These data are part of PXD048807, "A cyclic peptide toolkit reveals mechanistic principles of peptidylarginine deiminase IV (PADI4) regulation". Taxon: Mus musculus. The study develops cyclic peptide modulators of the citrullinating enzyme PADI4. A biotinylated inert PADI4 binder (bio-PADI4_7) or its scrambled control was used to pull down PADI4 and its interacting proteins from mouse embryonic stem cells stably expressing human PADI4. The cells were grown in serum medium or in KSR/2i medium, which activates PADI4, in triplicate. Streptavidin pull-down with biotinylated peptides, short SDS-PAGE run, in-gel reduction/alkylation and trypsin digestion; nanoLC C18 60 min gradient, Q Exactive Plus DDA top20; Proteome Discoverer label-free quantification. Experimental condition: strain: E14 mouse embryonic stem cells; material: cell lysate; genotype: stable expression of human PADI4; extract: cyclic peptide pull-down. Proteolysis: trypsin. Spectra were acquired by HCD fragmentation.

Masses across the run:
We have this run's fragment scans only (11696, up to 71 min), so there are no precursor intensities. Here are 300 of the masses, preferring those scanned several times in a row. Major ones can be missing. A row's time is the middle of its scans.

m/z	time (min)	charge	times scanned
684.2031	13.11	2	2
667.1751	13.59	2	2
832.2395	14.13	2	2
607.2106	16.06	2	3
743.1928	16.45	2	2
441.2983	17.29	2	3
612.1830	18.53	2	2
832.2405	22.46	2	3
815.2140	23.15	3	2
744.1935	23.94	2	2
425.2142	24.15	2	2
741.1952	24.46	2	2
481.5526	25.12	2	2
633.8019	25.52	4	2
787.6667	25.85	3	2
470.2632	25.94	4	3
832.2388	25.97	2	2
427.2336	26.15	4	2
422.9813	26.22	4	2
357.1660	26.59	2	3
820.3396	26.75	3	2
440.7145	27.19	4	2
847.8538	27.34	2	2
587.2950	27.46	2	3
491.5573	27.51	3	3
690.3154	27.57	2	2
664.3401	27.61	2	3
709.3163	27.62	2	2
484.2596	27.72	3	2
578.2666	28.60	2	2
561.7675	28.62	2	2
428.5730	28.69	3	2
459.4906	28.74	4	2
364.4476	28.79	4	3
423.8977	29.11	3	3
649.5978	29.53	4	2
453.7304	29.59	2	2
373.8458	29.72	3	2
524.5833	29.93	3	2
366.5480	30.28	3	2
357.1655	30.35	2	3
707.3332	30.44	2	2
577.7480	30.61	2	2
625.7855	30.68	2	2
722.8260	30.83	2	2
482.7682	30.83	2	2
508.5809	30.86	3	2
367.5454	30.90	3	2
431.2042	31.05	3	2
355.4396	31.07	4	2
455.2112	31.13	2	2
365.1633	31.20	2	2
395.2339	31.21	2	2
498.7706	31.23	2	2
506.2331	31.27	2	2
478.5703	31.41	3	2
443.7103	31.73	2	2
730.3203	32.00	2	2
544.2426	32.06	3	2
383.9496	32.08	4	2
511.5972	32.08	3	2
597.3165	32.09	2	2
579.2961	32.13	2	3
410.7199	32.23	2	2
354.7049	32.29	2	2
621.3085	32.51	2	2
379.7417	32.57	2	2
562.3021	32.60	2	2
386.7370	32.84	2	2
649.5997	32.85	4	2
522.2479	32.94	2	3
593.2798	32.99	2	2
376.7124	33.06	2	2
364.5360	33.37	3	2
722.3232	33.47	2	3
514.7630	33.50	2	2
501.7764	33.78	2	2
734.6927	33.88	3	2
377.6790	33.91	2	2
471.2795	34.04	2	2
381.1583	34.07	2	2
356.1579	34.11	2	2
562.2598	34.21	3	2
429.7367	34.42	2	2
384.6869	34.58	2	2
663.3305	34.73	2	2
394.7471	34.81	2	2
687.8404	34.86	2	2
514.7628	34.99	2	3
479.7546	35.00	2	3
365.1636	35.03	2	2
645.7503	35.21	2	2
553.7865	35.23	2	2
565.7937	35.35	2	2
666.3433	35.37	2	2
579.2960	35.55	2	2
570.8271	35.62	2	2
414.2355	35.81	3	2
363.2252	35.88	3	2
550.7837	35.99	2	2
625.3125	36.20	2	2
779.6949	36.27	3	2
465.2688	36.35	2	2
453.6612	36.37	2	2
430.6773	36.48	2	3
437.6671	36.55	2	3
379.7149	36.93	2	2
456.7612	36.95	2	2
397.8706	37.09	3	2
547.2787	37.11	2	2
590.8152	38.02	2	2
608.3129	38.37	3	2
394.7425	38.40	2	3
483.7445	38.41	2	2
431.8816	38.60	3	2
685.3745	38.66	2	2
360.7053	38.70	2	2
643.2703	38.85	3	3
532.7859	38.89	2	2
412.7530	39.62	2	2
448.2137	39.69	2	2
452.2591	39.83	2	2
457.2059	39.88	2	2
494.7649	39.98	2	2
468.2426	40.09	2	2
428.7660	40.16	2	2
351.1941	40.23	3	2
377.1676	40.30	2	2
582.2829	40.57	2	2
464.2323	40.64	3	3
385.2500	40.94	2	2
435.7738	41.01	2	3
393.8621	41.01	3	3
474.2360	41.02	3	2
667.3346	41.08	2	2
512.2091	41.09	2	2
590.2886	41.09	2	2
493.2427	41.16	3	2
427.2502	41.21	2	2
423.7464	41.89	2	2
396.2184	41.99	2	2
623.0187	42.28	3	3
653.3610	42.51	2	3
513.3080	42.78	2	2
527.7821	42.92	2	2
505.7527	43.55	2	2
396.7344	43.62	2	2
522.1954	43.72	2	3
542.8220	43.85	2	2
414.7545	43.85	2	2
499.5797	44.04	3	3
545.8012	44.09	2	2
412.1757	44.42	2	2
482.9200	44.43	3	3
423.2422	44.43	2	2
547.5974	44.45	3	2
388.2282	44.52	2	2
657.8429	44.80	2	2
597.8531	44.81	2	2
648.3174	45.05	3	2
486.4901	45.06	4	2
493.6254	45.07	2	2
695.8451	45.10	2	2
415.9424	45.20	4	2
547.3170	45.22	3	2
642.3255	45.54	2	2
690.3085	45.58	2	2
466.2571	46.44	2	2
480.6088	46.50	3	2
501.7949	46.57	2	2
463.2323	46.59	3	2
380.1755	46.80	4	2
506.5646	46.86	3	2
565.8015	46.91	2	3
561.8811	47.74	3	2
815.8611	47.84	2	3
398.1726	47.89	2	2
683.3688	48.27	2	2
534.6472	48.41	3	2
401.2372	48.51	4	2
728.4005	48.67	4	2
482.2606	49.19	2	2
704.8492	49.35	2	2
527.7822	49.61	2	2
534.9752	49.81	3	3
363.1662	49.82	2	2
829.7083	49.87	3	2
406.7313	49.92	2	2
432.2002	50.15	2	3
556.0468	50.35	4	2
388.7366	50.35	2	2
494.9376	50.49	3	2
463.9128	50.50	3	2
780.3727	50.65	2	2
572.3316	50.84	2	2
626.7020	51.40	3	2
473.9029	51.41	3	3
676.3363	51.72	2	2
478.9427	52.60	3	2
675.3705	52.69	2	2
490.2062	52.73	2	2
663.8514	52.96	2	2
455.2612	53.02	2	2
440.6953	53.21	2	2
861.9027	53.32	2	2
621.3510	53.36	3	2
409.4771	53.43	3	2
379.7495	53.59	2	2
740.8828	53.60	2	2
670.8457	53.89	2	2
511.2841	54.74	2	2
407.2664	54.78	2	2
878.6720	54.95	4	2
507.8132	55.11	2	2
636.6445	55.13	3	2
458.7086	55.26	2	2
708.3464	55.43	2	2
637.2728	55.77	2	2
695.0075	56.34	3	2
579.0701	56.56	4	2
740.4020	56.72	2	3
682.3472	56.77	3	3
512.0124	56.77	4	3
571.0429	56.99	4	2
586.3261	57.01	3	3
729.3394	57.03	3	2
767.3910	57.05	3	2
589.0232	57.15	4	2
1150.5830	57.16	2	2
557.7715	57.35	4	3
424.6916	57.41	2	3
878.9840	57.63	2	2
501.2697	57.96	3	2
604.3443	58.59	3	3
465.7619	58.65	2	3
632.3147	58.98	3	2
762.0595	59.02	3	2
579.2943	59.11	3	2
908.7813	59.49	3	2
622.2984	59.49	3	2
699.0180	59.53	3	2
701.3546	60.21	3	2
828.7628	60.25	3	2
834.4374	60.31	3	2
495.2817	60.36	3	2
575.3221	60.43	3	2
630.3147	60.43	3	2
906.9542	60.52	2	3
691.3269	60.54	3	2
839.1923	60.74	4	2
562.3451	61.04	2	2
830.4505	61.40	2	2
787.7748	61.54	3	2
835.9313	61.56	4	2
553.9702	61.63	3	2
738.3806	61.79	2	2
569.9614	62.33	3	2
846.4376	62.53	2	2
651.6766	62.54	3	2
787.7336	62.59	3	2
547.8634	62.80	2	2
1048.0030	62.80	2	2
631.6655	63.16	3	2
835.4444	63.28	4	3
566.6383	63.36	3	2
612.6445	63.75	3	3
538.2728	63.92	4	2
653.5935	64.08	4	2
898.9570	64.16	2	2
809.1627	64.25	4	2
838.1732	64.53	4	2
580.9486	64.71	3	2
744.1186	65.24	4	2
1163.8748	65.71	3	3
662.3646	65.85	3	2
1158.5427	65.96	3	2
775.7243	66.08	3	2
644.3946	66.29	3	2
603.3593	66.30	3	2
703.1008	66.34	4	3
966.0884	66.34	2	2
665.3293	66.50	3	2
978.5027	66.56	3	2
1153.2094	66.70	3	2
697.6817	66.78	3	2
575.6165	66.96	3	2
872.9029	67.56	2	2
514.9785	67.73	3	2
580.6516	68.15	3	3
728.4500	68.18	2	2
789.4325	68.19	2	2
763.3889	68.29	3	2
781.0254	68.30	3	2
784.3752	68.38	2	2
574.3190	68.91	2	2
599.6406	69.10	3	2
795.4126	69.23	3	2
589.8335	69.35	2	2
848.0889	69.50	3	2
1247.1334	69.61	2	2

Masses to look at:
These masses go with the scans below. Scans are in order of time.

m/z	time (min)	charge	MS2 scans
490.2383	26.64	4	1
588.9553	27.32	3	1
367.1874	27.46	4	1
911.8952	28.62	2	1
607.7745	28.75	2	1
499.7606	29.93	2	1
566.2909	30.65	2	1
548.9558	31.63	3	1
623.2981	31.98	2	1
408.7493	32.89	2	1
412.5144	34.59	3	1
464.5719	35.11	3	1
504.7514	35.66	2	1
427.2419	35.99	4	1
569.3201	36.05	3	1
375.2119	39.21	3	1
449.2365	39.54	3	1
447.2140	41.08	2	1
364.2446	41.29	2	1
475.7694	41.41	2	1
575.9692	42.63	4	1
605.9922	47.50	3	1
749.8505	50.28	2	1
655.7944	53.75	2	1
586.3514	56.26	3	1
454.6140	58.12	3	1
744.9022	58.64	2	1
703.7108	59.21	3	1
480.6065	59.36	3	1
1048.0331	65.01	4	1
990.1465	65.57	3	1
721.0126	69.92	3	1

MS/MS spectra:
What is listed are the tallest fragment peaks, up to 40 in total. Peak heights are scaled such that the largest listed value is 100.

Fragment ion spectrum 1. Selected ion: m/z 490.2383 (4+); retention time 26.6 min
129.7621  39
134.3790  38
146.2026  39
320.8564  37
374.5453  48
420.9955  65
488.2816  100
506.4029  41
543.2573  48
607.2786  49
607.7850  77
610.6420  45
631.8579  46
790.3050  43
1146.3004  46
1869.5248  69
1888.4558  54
Peaks accounted for: {"488.2816": "y4", "543.2573": "b4", "607.2786": "b9^2+"}
Assignment: QREEEERQQQEEALR
Probability correct: 0.60
Competing matches: none found

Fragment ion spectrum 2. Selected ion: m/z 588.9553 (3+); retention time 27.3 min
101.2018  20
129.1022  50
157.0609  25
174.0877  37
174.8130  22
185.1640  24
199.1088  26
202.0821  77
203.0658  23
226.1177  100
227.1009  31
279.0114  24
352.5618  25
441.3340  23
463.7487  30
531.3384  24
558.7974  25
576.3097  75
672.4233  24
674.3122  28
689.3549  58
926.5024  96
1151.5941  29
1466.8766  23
Peaks accounted for: {"926.5024": "y8", "463.7487": "y8^2+", "1151.5941": "y10", "576.3097": "y10^2+", "689.3549": "y12^2+", "202.0821": "b2", "129.1022": "y1-18", "174.0877": "a2", "199.1088": "EP-28 internal", "203.0658": "DS internal", "226.1177": "PQ internal", "227.1009": "EP internal"}
Assignment: NSGEPEPQPDSQRPVK
Probability correct: 0.90
Competing matches: none found

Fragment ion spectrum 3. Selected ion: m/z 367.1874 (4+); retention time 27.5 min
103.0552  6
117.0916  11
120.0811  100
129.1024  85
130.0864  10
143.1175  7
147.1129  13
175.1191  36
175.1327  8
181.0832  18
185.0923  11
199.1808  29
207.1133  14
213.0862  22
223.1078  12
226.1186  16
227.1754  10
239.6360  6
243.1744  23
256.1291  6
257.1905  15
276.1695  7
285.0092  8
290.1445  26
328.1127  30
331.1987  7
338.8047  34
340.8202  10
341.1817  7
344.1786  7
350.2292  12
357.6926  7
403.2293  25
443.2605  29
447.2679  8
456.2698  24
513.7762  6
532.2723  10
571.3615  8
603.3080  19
Peaks accounted for: {"175.1191": "y1", "290.1445": "y2", "403.2293": "y3", "532.2723": "y4", "603.3080": "y5", "276.1695": "b2", "357.6926": "y6-17^2+", "120.0811": "F immonium"}
Assignment: FKETNDKAELDR
Probability correct: 0.99
Competing matches: none found

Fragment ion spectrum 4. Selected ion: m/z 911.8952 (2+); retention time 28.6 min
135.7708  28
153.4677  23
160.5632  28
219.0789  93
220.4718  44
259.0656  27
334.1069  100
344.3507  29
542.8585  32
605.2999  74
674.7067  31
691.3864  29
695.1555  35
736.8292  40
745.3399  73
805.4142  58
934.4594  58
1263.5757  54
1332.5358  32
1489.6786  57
Peaks accounted for: {"605.2999": "y6", "805.4142": "y8", "934.4594": "y9", "1263.5757": "y12", "1489.6786": "y14", "745.3399": "y14^2+", "219.0789": "b2", "334.1069": "b3", "1332.5358": "b12", "736.8292": "y14-17^2+"}
Assignment: M(ox)ADPESNQETVNSSAAR
Probability correct: 0.90
Competing matches: none found

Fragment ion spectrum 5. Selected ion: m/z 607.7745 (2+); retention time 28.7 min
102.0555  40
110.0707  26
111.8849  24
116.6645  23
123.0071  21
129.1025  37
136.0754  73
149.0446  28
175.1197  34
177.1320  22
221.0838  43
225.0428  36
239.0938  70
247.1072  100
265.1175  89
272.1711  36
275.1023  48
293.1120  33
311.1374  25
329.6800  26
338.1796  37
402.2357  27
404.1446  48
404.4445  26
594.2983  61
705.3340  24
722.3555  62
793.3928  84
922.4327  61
Peaks accounted for: {"175.1197": "y1", "338.1796": "y2", "594.2983": "y4", "722.3555": "y5", "793.3928": "y6", "922.4327": "y7", "293.1120": "b2", "705.3340": "y5-17", "275.1023": "b2-18", "404.1446": "b3-18", "102.0555": "a1", "265.1175": "a2", "136.0754": "Y immonium"}
Assignment: EYEAQQQYR
Probability correct: 0.99
Competing matches: none found

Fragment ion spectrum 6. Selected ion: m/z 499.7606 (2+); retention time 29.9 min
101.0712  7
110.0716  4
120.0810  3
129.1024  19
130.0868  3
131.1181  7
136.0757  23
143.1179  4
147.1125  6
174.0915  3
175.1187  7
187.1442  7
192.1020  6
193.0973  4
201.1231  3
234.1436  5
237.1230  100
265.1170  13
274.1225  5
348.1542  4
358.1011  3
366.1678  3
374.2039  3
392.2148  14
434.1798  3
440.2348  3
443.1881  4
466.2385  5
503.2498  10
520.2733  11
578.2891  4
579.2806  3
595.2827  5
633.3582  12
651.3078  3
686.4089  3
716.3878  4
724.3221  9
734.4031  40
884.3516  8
Peaks accounted for: {"147.1125": "y1", "234.1436": "y2", "392.2148": "y4", "520.2733": "y5", "633.3582": "y6", "734.4031": "y7", "265.1170": "b2", "366.1678": "b3", "129.1024": "y1-18", "130.0868": "y1-17", "374.2039": "y4-18", "503.2498": "y5-17", "716.3878": "y7-18", "440.2348": "y8-18^2+", "348.1542": "b3-18", "237.1230": "a2", "101.0712": "Q immonium", "136.0757": "Y immonium"}
Assignment: TYTIQGTSK
Probability correct: 0.99
Competing matches: none found

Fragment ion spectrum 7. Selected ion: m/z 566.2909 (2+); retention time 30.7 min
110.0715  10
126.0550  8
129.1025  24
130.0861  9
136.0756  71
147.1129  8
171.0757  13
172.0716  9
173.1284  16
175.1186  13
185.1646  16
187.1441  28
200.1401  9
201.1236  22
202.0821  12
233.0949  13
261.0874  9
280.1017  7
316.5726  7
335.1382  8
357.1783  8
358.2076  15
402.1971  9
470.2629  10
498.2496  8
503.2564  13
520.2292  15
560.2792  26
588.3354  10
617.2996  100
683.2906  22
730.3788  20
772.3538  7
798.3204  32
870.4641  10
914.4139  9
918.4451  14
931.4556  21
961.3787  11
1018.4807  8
Peaks accounted for: {"175.1186": "y1", "503.2564": "y5", "560.2792": "y6", "617.2996": "y7", "730.3788": "y8", "931.4556": "y10", "1018.4807": "y11", "201.1236": "b2", "402.1971": "b4", "357.1783": "y8-17^2+", "498.2496": "b5-17", "173.1284": "a2"}
Assignment: LSSNLGGPGSSR
Probability correct: 0.99
Competing matches: none found

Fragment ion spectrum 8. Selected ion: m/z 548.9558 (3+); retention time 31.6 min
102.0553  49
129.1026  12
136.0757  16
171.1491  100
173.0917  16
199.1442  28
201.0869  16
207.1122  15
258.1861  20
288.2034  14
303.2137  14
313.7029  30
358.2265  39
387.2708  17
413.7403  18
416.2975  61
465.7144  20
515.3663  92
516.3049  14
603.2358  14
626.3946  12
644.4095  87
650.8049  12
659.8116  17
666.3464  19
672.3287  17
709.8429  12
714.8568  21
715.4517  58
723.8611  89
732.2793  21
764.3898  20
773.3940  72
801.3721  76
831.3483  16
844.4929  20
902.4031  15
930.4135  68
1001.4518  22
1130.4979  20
Peaks accounted for: {"303.2137": "y2", "416.2975": "y3", "515.3663": "y4", "258.1861": "y4^2+", "644.4095": "y5", "715.4517": "y6", "358.2265": "y6^2+", "844.4929": "y7", "666.3464": "y11^2+", "723.8611": "y12^2+", "773.3940": "y13^2+", "199.1442": "b2", "672.3287": "b6", "801.3721": "b7", "930.4135": "b8", "465.7144": "b8^2+", "1001.4518": "b9", "1130.4979": "b10", "129.1026": "y1-18", "626.3946": "y5-18", "313.7029": "y5-18^2+", "413.7403": "y7-18^2+", "714.8568": "y12-18^2+", "764.3898": "y13-18^2+", "171.1491": "a2", "173.0917": "EA-28 internal", "201.0869": "EA internal", "102.0553": "E immonium"}
Assignment: VVDRDSEEAEVIRK
Probability correct: 0.99
Competing matches: none found

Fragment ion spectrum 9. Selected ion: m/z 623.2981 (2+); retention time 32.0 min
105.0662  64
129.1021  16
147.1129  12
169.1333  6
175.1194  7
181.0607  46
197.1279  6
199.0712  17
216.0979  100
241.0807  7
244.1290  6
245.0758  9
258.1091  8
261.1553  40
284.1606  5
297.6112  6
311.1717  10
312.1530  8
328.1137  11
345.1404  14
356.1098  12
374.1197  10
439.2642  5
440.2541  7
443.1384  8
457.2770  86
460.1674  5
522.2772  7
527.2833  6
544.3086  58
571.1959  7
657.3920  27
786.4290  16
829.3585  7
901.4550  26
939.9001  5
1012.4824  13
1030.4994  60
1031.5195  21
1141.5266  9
Peaks accounted for: {"147.1129": "y1", "261.1553": "y2", "457.2770": "y4", "544.3086": "y5", "657.3920": "y6", "786.4290": "y7", "901.4550": "y8", "1030.4994": "y9", "216.0979": "b2", "345.1404": "b3", "460.1674": "b4", "129.1021": "y1-18", "244.1290": "y2-17", "439.2642": "y4-18", "440.2541": "y4-17", "527.2833": "y5-17", "1141.5266": "y10-17", "199.0712": "b2-17", "328.1137": "b3-17", "443.1384": "b4-17", "571.1959": "b5-18", "169.1333": "PV-28 internal", "197.1279": "PV internal", "245.0758": "ED internal", "258.1091": "QE internal", "284.1606": "SPV internal", "311.1717": "PVN internal", "356.1098": "EDE-18 internal", "374.1197": "EDE internal"}
Assignment: SQEDEISPVNK
Probability correct: 0.99
Competing matches: none found

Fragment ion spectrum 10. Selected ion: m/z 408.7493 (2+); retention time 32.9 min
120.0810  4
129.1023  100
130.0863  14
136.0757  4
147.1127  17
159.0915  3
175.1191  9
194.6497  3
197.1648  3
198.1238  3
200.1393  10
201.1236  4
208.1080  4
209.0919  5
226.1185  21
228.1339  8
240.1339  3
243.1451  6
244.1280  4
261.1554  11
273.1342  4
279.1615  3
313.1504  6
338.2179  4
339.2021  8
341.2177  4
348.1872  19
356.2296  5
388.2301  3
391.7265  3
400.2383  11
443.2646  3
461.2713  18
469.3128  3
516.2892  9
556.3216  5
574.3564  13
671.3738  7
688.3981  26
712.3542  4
Peaks accounted for: {"147.1127": "y1", "261.1554": "y2", "461.2713": "y4", "574.3564": "y5", "688.3981": "y6", "243.1451": "b2", "356.2296": "b3", "443.2646": "b4", "129.1023": "y1-18", "130.0863": "y1-17", "244.1280": "y2-17", "671.3738": "y6-17", "226.1185": "b2-17", "338.2179": "b3-18", "339.2021": "b3-17", "400.2383": "p-17^2+", "200.1393": "NI-28 internal", "201.1236": "IS internal", "228.1339": "NI internal"}
Assignment: KNISLNK
Probability correct: 0.50
Competing matches: KINSLNK (confidence 0.25)
The peaks leave doubt about the order of one residue pair.

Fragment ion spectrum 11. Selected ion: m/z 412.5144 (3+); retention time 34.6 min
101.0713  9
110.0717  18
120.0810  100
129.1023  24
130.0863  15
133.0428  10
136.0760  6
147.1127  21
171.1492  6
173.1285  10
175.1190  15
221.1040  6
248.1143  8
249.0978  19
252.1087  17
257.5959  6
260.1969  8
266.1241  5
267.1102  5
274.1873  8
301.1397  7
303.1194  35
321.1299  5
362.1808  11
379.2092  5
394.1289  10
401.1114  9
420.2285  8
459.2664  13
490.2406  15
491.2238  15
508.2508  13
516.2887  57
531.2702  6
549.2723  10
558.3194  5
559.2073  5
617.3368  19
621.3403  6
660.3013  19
Peaks accounted for: {"147.1127": "y1", "260.1969": "y2", "420.2285": "y3", "549.2723": "y4", "252.1087": "b2", "559.2073": "b4", "129.1023": "y1-18", "130.0863": "y1-17", "660.3013": "y5-17", "394.1289": "b3-18", "101.0713": "Q immonium", "110.0717": "H immonium", "120.0810": "F immonium", "133.0428": "C(cam) immonium"}
Assignment: HNC(cam)FQEC(cam)LK
Probability correct: 0.99
Competing matches: none found
Looks chimeric with: QHLEITGGQVR (3+), giving y1 175.1190, b2 266.1241, y2 274.1873, b3 379.2092, y4 459.2664, b4 508.2508, y5 516.2887, y6 617.3368

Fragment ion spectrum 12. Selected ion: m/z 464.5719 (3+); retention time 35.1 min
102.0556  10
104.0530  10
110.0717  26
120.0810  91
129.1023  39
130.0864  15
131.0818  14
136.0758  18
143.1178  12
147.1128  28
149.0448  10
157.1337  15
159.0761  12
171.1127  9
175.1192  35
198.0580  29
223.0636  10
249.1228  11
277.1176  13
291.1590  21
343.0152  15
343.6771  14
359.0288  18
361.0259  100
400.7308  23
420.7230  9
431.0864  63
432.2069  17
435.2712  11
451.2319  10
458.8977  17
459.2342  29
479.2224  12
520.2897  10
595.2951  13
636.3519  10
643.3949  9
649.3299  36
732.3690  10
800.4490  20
Peaks accounted for: {"175.1192": "y1", "435.2712": "y3", "479.2224": "b7^2+", "458.8977": "p-17^3+", "102.0556": "E immonium", "120.0810": "F immonium"}
Assignment: RRQEEEELFR
Probability correct: 0.60
Competing matches: none found

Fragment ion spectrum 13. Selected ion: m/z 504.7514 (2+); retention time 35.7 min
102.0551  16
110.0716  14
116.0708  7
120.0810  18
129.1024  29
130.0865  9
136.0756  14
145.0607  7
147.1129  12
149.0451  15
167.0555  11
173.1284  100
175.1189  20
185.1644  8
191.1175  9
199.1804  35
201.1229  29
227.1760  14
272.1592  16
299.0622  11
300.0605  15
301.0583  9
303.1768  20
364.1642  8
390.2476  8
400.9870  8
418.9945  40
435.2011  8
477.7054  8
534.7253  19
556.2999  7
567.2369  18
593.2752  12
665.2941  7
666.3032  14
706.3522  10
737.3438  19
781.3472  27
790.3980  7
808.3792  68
Peaks accounted for: {"175.1189": "y1", "567.2369": "y4", "666.3032": "y5", "737.3438": "y6", "808.3792": "y7", "201.1229": "b2", "272.1592": "b3", "173.1284": "a2"}
Assignment: TVAAVMTC(cam)R
Probability correct: 0.99
Competing matches: none found

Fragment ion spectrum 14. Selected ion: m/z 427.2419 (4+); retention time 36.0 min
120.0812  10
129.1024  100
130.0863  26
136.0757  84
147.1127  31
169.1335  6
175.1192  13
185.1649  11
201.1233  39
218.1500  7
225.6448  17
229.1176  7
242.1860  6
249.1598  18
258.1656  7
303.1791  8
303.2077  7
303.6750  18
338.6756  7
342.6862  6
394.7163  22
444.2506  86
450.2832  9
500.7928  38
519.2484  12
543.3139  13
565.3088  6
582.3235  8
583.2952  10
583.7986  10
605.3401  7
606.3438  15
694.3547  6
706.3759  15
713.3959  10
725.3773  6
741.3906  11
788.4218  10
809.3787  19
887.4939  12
Peaks accounted for: {"147.1127": "y1", "218.1500": "y2", "788.4218": "y7", "394.7163": "y7^2+", "887.4939": "y8", "444.2506": "y8^2+", "500.7928": "y9^2+", "582.3235": "y10^2+", "242.1860": "b2", "543.3139": "b5", "706.3759": "b6", "129.1024": "y1-18", "130.0863": "y1-17", "201.1233": "y2-17", "229.1176": "VE internal", "136.0757": "Y immonium"}
Assignment: LKETAYIVERPSTAK
Probability correct: 0.99
Competing matches: none found

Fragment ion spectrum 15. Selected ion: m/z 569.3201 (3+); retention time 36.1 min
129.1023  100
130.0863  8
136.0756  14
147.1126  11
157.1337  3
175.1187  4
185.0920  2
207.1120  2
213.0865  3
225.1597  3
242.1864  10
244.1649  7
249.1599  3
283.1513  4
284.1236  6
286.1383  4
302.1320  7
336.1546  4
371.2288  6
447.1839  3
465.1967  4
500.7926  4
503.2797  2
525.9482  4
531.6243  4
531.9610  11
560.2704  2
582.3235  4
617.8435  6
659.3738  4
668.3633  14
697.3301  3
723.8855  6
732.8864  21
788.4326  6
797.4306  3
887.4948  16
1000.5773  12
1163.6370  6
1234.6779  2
Same neutral mass as scan 14, in a different charge state and at about the same time. The peaks in common include scan 14's b2, y1, y7, y8, y9^2+ and y10^2+.
Peaks accounted for: {"147.1126": "y1", "503.2797": "y5", "788.4326": "y7", "887.4948": "y8", "1000.5773": "y9", "500.7926": "y9^2+", "1163.6370": "y10", "582.3235": "y10^2+", "1234.6779": "y11", "617.8435": "y11^2+", "668.3633": "y12^2+", "732.8864": "y13^2+", "531.6243": "y14^3+", "242.1864": "b2", "371.2288": "b3", "129.1023": "y1-18", "130.0863": "y1-17", "723.8855": "y13-18^2+", "225.1597": "b2-17", "185.0920": "PS internal", "284.1236": "ETA-18 internal", "286.1383": "PST internal", "302.1320": "ETA internal", "336.1546": "TAY internal", "465.1967": "ETAY internal", "136.0756": "Y immonium"}
Assignment: LKETAYIVERPSTAK
Probability correct: 0.99
Competing matches: none found

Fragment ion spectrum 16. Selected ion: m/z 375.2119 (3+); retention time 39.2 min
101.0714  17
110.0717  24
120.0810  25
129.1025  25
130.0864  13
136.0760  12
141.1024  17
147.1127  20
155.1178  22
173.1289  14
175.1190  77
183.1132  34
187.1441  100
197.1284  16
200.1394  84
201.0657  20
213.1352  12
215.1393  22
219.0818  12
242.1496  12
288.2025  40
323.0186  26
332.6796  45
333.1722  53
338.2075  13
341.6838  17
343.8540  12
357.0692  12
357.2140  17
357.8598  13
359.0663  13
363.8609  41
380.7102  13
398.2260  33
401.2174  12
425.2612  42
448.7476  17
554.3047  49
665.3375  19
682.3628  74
Peaks accounted for: {"175.1190": "y1", "288.2025": "y2", "425.2612": "y3", "213.1352": "y3^2+", "554.3047": "y4", "682.3628": "y5", "341.6838": "y5^2+", "398.2260": "y6^2+", "448.7476": "y7^2+", "665.3375": "y5-17", "332.6796": "y5-18^2+", "333.1722": "y5-17^2+", "200.1394": "a2", "187.1441": "LT-28 internal", "197.1284": "LT-18 internal", "215.1393": "LT internal", "242.1496": "LQ internal", "101.0714": "Q immonium", "110.0717": "H immonium"}
Assignment: NLTLQEHLR
Probability correct: 0.99
Competing matches: none found

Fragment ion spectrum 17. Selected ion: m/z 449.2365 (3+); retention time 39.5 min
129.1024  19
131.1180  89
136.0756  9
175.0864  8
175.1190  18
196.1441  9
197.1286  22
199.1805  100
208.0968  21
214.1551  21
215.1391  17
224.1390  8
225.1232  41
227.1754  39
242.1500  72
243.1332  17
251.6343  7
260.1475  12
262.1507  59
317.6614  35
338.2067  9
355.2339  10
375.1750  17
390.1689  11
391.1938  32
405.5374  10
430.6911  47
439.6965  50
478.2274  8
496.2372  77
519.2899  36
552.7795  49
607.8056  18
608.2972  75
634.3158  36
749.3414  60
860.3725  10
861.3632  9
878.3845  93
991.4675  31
Peaks accounted for: {"175.1190": "y1", "262.1507": "y2", "391.1938": "y3", "519.2899": "y4", "260.1475": "y4^2+", "634.3158": "y5", "317.6614": "y5^2+", "749.3414": "y6", "375.1750": "y6^2+", "878.3845": "y7", "439.6965": "y7^2+", "991.4675": "y8", "496.2372": "y8^2+", "552.7795": "y9^2+", "242.1500": "b2", "355.2339": "b3", "251.6343": "y4-17^2+", "860.3725": "y7-18", "861.3632": "y7-17", "430.6911": "y7-18^2+", "607.8056": "y10-18^2+", "608.2972": "y10-17^2+", "224.1390": "b2-18", "225.1232": "b2-17", "338.2067": "b3-17", "214.1551": "a2", "199.1805": "LL-28 internal", "215.1391": "LE-28 internal", "227.1754": "LL internal", "243.1332": "LE internal"}
Assignment: LQLLEDDKESR
Probability correct: 0.99
Competing matches: none found

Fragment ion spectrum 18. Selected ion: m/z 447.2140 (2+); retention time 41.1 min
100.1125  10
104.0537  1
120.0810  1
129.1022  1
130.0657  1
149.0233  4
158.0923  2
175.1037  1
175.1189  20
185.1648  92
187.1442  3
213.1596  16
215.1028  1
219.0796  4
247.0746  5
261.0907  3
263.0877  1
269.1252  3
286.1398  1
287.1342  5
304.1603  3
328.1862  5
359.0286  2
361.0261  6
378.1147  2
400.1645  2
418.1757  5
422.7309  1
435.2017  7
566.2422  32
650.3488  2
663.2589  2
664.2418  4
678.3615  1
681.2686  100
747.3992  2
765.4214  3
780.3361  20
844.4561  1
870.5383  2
Peaks accounted for: {"175.1189": "y1", "304.1603": "y2", "435.2017": "y3", "566.2422": "y4", "681.2686": "y5", "780.3361": "y6", "213.1596": "b2", "328.1862": "b3", "158.0923": "y1-17", "287.1342": "y2-17", "418.1757": "y3-17", "663.2589": "y5-18", "664.2418": "y5-17", "185.1648": "a2", "215.1028": "VD internal", "219.0796": "DM-28 internal", "247.0746": "DM internal", "261.0907": "ME internal", "263.0877": "MM internal", "378.1147": "DMM internal", "104.0537": "M immonium"}
Assignment: LVDMMER
Probability correct: 0.99
Competing matches: none found

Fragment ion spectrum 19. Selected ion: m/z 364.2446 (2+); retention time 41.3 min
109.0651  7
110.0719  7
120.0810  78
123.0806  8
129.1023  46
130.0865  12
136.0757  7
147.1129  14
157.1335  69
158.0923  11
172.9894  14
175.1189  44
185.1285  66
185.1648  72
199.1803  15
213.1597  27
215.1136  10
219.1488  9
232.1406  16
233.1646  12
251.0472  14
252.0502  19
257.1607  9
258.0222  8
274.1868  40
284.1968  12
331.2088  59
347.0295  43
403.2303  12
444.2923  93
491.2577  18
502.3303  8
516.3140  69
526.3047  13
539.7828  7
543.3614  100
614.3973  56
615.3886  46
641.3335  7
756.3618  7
Peaks accounted for: {"175.1189": "y1", "232.1406": "y2", "331.2088": "y3", "444.2923": "y4", "543.3614": "y5", "614.3973": "y6", "185.1285": "b2", "284.1968": "b3", "158.0923": "y1-17", "215.1136": "y2-17", "157.1335": "a2", "185.1648": "VL-28 internal", "213.1597": "VL internal"}
Assignment: LAVLVGR
Probability correct: 0.99
Competing matches: none found

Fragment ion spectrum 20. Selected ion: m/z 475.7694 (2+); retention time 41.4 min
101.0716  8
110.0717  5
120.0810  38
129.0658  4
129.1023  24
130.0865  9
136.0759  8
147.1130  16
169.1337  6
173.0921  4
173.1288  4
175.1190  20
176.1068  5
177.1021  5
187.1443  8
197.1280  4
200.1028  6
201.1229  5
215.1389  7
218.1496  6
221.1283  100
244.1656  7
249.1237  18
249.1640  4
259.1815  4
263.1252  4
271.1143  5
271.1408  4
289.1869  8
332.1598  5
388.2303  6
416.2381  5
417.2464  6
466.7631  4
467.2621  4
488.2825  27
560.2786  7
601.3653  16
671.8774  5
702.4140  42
Peaks accounted for: {"147.1130": "y1", "218.1496": "y2", "289.1869": "y3", "417.2464": "y4", "488.2825": "y5", "601.3653": "y6", "702.4140": "y7", "249.1237": "b2", "129.1023": "y1-18", "130.0865": "y1-17", "201.1229": "y2-17", "416.2381": "y8-18^2+", "332.1598": "b3-18", "221.1283": "a2", "466.7631": "p-18^2+", "187.1443": "TL-28 internal", "197.1280": "TL-18 internal", "200.1028": "AQ internal", "215.1389": "TL internal", "271.1408": "AQA internal", "101.0716": "Q immonium", "120.0810": "F immonium", "467.2621": "p-18^2+ iso1"}
Assignment: TFTLAQAAK
Probability correct: 0.99
Competing matches: none found

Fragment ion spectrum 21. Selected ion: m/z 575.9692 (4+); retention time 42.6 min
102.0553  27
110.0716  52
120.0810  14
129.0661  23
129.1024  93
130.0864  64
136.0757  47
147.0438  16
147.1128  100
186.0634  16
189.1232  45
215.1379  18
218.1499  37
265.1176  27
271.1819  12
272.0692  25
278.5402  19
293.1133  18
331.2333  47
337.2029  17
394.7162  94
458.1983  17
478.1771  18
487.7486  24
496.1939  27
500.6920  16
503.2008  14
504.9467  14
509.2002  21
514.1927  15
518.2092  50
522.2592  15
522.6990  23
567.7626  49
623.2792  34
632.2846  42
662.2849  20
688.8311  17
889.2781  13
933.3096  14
Peaks accounted for: no assignments
Assignment: unassigned

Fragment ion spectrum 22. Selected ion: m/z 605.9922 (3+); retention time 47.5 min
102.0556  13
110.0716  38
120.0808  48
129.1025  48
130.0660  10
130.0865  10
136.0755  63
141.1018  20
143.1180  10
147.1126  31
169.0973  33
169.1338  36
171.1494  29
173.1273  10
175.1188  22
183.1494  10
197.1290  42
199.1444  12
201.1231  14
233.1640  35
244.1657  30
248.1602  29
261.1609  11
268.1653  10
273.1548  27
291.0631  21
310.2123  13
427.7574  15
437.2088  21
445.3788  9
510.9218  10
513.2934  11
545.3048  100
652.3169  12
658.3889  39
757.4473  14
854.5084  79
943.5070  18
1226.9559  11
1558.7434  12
Peaks accounted for: {"175.1188": "y1", "545.3048": "y5", "273.1548": "y5^2+", "658.3889": "y6", "757.4473": "y7", "854.5084": "y8", "427.7574": "y8^2+", "199.1444": "b2", "171.1494": "a2", "268.1653": "APV internal", "310.2123": "PVL internal", "136.0755": "Y immonium"}
Assignment: VVQNDAYTAPVLPSSVR
Probability correct: 0.90
Competing matches: none found

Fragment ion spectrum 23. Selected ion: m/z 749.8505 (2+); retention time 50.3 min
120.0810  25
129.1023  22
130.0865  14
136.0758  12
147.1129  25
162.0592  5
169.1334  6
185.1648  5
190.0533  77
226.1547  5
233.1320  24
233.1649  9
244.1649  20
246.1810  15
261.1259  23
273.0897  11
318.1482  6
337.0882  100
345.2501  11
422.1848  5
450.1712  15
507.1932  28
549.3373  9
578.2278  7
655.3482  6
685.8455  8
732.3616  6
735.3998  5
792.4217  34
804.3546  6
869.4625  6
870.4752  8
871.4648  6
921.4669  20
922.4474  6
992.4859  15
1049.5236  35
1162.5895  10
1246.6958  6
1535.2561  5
Peaks accounted for: {"147.1129": "y1", "246.1810": "y2", "345.2501": "y3", "549.3373": "y5", "735.3998": "y7", "792.4217": "y8", "921.4669": "y9", "1049.5236": "y11", "190.0533": "b1", "337.0882": "b2", "450.1712": "b3", "507.1932": "b4", "578.2278": "b5", "129.1023": "y1-18", "130.0865": "y1-17", "273.0897": "b2-64", "162.0592": "a1", "233.1320": "M(ox)L-28 internal", "261.1259": "M(ox)L internal", "318.1482": "M(ox)LG internal", "120.0810": "F immonium"}
Assignment: (ac)-M(ox)M(ox)LGAEGGEGFVVK
Probability correct: 0.99
Competing matches: none found

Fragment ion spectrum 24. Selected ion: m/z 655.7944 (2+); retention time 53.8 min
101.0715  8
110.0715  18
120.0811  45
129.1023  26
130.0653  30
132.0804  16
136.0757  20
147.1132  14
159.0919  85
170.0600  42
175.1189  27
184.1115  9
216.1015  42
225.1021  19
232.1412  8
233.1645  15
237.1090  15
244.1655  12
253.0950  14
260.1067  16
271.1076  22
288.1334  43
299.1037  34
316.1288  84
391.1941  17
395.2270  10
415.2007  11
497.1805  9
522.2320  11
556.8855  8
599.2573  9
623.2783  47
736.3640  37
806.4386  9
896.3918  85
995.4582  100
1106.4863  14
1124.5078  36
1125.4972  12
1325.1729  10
Peaks accounted for: {"175.1189": "y1", "391.1941": "y3", "522.2320": "y4", "623.2783": "y5", "736.3640": "y6", "896.3918": "y7", "995.4582": "y8", "1124.5078": "y9", "316.1288": "b2", "415.2007": "b3", "1106.4863": "y9-18", "288.1334": "a2", "260.1067": "VC(cam) internal", "159.0919": "W immonium"}
Assignment: WEVC(cam)LTMSER
Probability correct: 0.99
Competing matches: none found

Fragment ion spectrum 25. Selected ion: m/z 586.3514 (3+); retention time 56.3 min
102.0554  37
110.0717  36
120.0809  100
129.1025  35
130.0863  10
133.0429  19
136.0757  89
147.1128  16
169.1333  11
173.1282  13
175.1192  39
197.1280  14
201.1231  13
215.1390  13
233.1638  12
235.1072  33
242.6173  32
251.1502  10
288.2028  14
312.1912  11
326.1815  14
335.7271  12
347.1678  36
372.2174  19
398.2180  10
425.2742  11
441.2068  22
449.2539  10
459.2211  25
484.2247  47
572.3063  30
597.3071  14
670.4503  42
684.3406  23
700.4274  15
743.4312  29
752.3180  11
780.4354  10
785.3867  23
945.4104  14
Peaks accounted for: {"147.1128": "y1", "670.4503": "y6", "335.7271": "y6^2+", "129.1025": "y1-18", "130.0863": "y1-17", "120.0809": "F immonium", "133.0429": "C(cam) immonium"}
Assignment: KIVFVPGC(cam)SVPLTIVK
Probability correct: 0.60
Competing matches: none found

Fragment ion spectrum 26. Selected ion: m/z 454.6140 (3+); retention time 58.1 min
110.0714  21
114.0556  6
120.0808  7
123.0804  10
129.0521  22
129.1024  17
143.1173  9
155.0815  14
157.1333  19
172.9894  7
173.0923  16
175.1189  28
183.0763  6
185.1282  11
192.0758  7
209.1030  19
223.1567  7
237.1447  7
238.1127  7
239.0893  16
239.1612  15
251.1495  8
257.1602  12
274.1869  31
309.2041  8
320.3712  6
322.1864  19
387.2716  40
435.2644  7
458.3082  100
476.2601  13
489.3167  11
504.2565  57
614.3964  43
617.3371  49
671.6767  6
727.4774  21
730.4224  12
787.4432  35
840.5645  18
Peaks accounted for: {"175.1189": "y1", "274.1869": "y2", "387.2716": "y3", "458.3082": "y4", "614.3964": "y6", "727.4774": "y7", "840.5645": "y8", "489.3167": "y9^2+", "257.1602": "y2-17", "183.0763": "b2-18", "504.2565": "b5-18", "617.3371": "b6-18", "730.4224": "b7-18", "787.4432": "b8-18", "173.0923": "a2", "157.1333": "AI-28 internal", "185.1282": "AI internal", "209.1030": "AH internal", "223.1567": "HL-28 internal", "251.1495": "HL internal", "322.1864": "IAH internal", "110.0714": "H immonium"}
Assignment: EAIAHLLGVALVR
Probability correct: 0.99
Competing matches: none found

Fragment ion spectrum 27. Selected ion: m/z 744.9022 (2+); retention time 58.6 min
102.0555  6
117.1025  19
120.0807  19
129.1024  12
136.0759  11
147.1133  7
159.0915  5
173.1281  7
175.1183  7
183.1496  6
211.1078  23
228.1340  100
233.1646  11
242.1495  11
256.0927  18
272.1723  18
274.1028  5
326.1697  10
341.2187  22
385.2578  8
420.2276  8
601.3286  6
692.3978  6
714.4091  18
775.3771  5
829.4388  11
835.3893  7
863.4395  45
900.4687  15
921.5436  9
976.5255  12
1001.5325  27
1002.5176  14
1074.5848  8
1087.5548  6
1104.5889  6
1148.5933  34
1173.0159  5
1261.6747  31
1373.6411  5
Peaks accounted for: {"175.1183": "y1", "272.1723": "y2", "385.2578": "y3", "601.3286": "y5", "714.4091": "y6", "829.4388": "y7", "900.4687": "y8", "1001.5325": "y9", "1148.5933": "y10", "1261.6747": "y11", "228.1340": "b2", "341.2187": "b3", "211.1078": "b2-17", "242.1495": "QI internal", "102.0555": "E immonium", "120.0807": "F immonium"}
Assignment: VQIFTADLSEIPR
Probability correct: 0.90
Competing matches: none found

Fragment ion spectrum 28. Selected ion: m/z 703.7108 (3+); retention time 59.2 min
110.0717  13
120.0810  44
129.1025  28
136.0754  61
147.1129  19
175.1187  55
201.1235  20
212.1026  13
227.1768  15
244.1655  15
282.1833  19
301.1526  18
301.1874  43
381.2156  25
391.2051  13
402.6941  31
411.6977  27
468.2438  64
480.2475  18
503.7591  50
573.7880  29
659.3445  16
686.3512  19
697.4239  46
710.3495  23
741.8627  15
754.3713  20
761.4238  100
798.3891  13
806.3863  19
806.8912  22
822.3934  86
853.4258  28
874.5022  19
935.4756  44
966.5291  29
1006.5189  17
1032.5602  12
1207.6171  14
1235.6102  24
Peaks accounted for: {"147.1129": "y1", "480.2475": "y4", "761.4238": "y7", "381.2156": "y7^2+", "874.5022": "y8", "1032.5602": "y10", "391.2051": "b3", "822.3934": "b7", "411.6977": "b7^2+", "935.4756": "b8", "468.2438": "b8^2+", "1006.5189": "b9", "503.7591": "b9^2+", "1235.6102": "b12", "129.1025": "y1-18", "697.4239": "y7-64", "402.6941": "b7-18^2+", "573.7880": "b11-18^2+", "1207.6171": "a12", "282.1833": "ALP internal", "301.1526": "AASA internal", "136.0754": "Y immonium"}
Assignment: RYAIC(cam)SALAASALPALVM(ox)SK
Probability correct: 0.90
Competing matches: none found

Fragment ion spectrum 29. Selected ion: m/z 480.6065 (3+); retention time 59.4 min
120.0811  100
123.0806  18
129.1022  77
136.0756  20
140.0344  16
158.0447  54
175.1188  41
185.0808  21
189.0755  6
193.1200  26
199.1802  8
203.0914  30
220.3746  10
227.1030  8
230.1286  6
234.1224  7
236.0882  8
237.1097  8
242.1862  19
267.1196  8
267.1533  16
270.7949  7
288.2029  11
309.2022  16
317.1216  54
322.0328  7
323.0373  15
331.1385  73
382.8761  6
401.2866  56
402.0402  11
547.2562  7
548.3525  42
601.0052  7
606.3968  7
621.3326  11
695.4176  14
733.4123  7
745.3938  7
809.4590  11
Peaks accounted for: {"175.1188": "y1", "288.2029": "y2", "401.2866": "y3", "548.3525": "y4", "695.4176": "y5", "809.4590": "y6", "242.1862": "b2", "745.3938": "b6", "120.0811": "F immonium", "136.0756": "Y immonium"}
Assignment: IKYPENFFLLR
Probability correct: 0.99
Competing matches: none found

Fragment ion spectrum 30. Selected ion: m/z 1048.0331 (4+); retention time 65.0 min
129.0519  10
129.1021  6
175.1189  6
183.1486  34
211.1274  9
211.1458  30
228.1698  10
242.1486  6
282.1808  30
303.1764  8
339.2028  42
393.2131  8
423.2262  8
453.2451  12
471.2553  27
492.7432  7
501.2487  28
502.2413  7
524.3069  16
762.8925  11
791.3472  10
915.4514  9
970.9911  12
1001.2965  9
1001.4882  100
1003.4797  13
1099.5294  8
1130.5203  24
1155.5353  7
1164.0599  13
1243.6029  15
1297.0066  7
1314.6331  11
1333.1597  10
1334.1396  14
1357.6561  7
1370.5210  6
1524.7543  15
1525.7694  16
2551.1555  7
Peaks accounted for: {"175.1189": "y1", "303.1764": "y2", "791.3472": "y6", "1001.4882": "y8", "501.2487": "y8^2+", "1130.5203": "y9", "1243.6029": "y10", "1314.6331": "y11", "1524.7543": "y13", "762.8925": "y13^2+", "471.2553": "b4", "970.9911": "b17^2+", "1099.5294": "b19^2+", "1164.0599": "b20^2+", "1333.1597": "b23^2+", "453.2451": "b4-18", "1155.5353": "b20-17^2+", "228.1698": "KV internal", "242.1486": "LQ internal", "282.1808": "PLA internal", "339.2028": "PLQ internal", "524.3069": "PLALE internal", "1525.7694": "y13 iso1"}
Assignment: ENKVPEELQDKEFAAVLQEEPLQPLALEPLTEEEQR
Probability correct: 0.90
Competing matches: none found

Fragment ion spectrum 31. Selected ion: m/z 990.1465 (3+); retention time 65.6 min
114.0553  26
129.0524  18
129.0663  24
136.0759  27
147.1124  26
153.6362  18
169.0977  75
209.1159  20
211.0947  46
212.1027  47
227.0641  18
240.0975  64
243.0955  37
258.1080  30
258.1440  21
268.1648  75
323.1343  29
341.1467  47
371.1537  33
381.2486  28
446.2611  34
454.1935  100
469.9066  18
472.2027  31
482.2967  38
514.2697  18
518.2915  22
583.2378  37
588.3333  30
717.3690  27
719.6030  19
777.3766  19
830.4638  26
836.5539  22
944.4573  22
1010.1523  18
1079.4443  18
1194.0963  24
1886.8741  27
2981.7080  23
Peaks accounted for: {"147.1124": "y1", "446.2611": "y4", "588.3333": "y6", "717.3690": "y7", "830.4638": "y8", "1886.8741": "y17", "114.0553": "b1", "243.0955": "b2", "371.1537": "b3", "472.2027": "b4", "258.1440": "y2-18", "454.1935": "b4-18", "583.2378": "b5-18", "268.1648": "PAV internal", "381.2486": "PAVI internal", "482.2967": "PAVIT internal"}
Assignment: (ac)-AEQTEPAVITPAMLEEEEQLEAAGLEK
Probability correct: 0.90
Competing matches: none found

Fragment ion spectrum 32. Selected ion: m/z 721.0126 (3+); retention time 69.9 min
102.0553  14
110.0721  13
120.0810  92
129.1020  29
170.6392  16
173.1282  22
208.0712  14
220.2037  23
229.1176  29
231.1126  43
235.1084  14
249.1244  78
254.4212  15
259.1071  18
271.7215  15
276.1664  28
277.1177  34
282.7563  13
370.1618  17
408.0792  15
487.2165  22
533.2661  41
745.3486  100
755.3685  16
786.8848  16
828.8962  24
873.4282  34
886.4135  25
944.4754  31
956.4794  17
Peaks accounted for: {"276.1664": "y2", "533.2661": "y4", "745.3486": "y6", "944.4754": "y8", "755.3685": "y12^2+", "828.8962": "y13^2+", "886.4135": "y14^2+", "277.1177": "b2", "259.1071": "b2-18", "487.2165": "b4-18", "102.0553": "a1", "249.1244": "a2", "229.1176": "LD internal", "120.0810": "F immonium"}
Assignment: EFLDFFW(kyn)DIAKPDQETR
Probability correct: 0.85
Competing matches: none found

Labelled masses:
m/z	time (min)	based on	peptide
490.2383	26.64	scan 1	QREEEERQQQEEALR (uncertain)
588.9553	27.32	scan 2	NSGEPEPQPDSQRPVK
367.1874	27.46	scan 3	FKETNDKAELDR
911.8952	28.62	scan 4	M(ox)ADPESNQETVNSSAAR
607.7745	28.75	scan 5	EYEAQQQYR
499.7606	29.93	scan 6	TYTIQGTSK
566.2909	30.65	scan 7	LSSNLGGPGSSR
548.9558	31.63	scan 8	VVDRDSEEAEVIRK
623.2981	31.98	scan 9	SQEDEISPVNK
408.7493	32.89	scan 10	KNISLNK (uncertain)
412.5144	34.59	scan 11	HNC(cam)FQEC(cam)LK
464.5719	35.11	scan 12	RRQEEEELFR (uncertain)
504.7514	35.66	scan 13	TVAAVMTC(cam)R
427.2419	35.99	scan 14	LKETAYIVERPSTAK
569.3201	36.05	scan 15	LKETAYIVERPSTAK
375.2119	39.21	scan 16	NLTLQEHLR
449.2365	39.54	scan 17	LQLLEDDKESR
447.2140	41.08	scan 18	LVDMMER
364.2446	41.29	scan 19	LAVLVGR
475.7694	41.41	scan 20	TFTLAQAAK
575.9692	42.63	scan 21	unlabelled
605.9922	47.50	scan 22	VVQNDAYTAPVLPSSVR
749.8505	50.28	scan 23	(ac)-M(ox)M(ox)LGAEGGEGFVVK
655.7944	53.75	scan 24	WEVC(cam)LTMSER
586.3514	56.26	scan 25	KIVFVPGC(cam)SVPLTIVK (uncertain)
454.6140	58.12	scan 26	EAIAHLLGVALVR
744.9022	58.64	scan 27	VQIFTADLSEIPR
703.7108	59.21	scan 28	RYAIC(cam)SALAASALPALVM(ox)SK
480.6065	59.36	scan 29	IKYPENFFLLR
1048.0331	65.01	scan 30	ENKVPEELQDKEFAAVLQEEPLQPLALEPLTEEEQR
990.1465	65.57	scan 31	(ac)-AEQTEPAVITPAMLEEEEQLEAAGLEK
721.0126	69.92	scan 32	EFLDFFW(kyn)DIAKPDQETR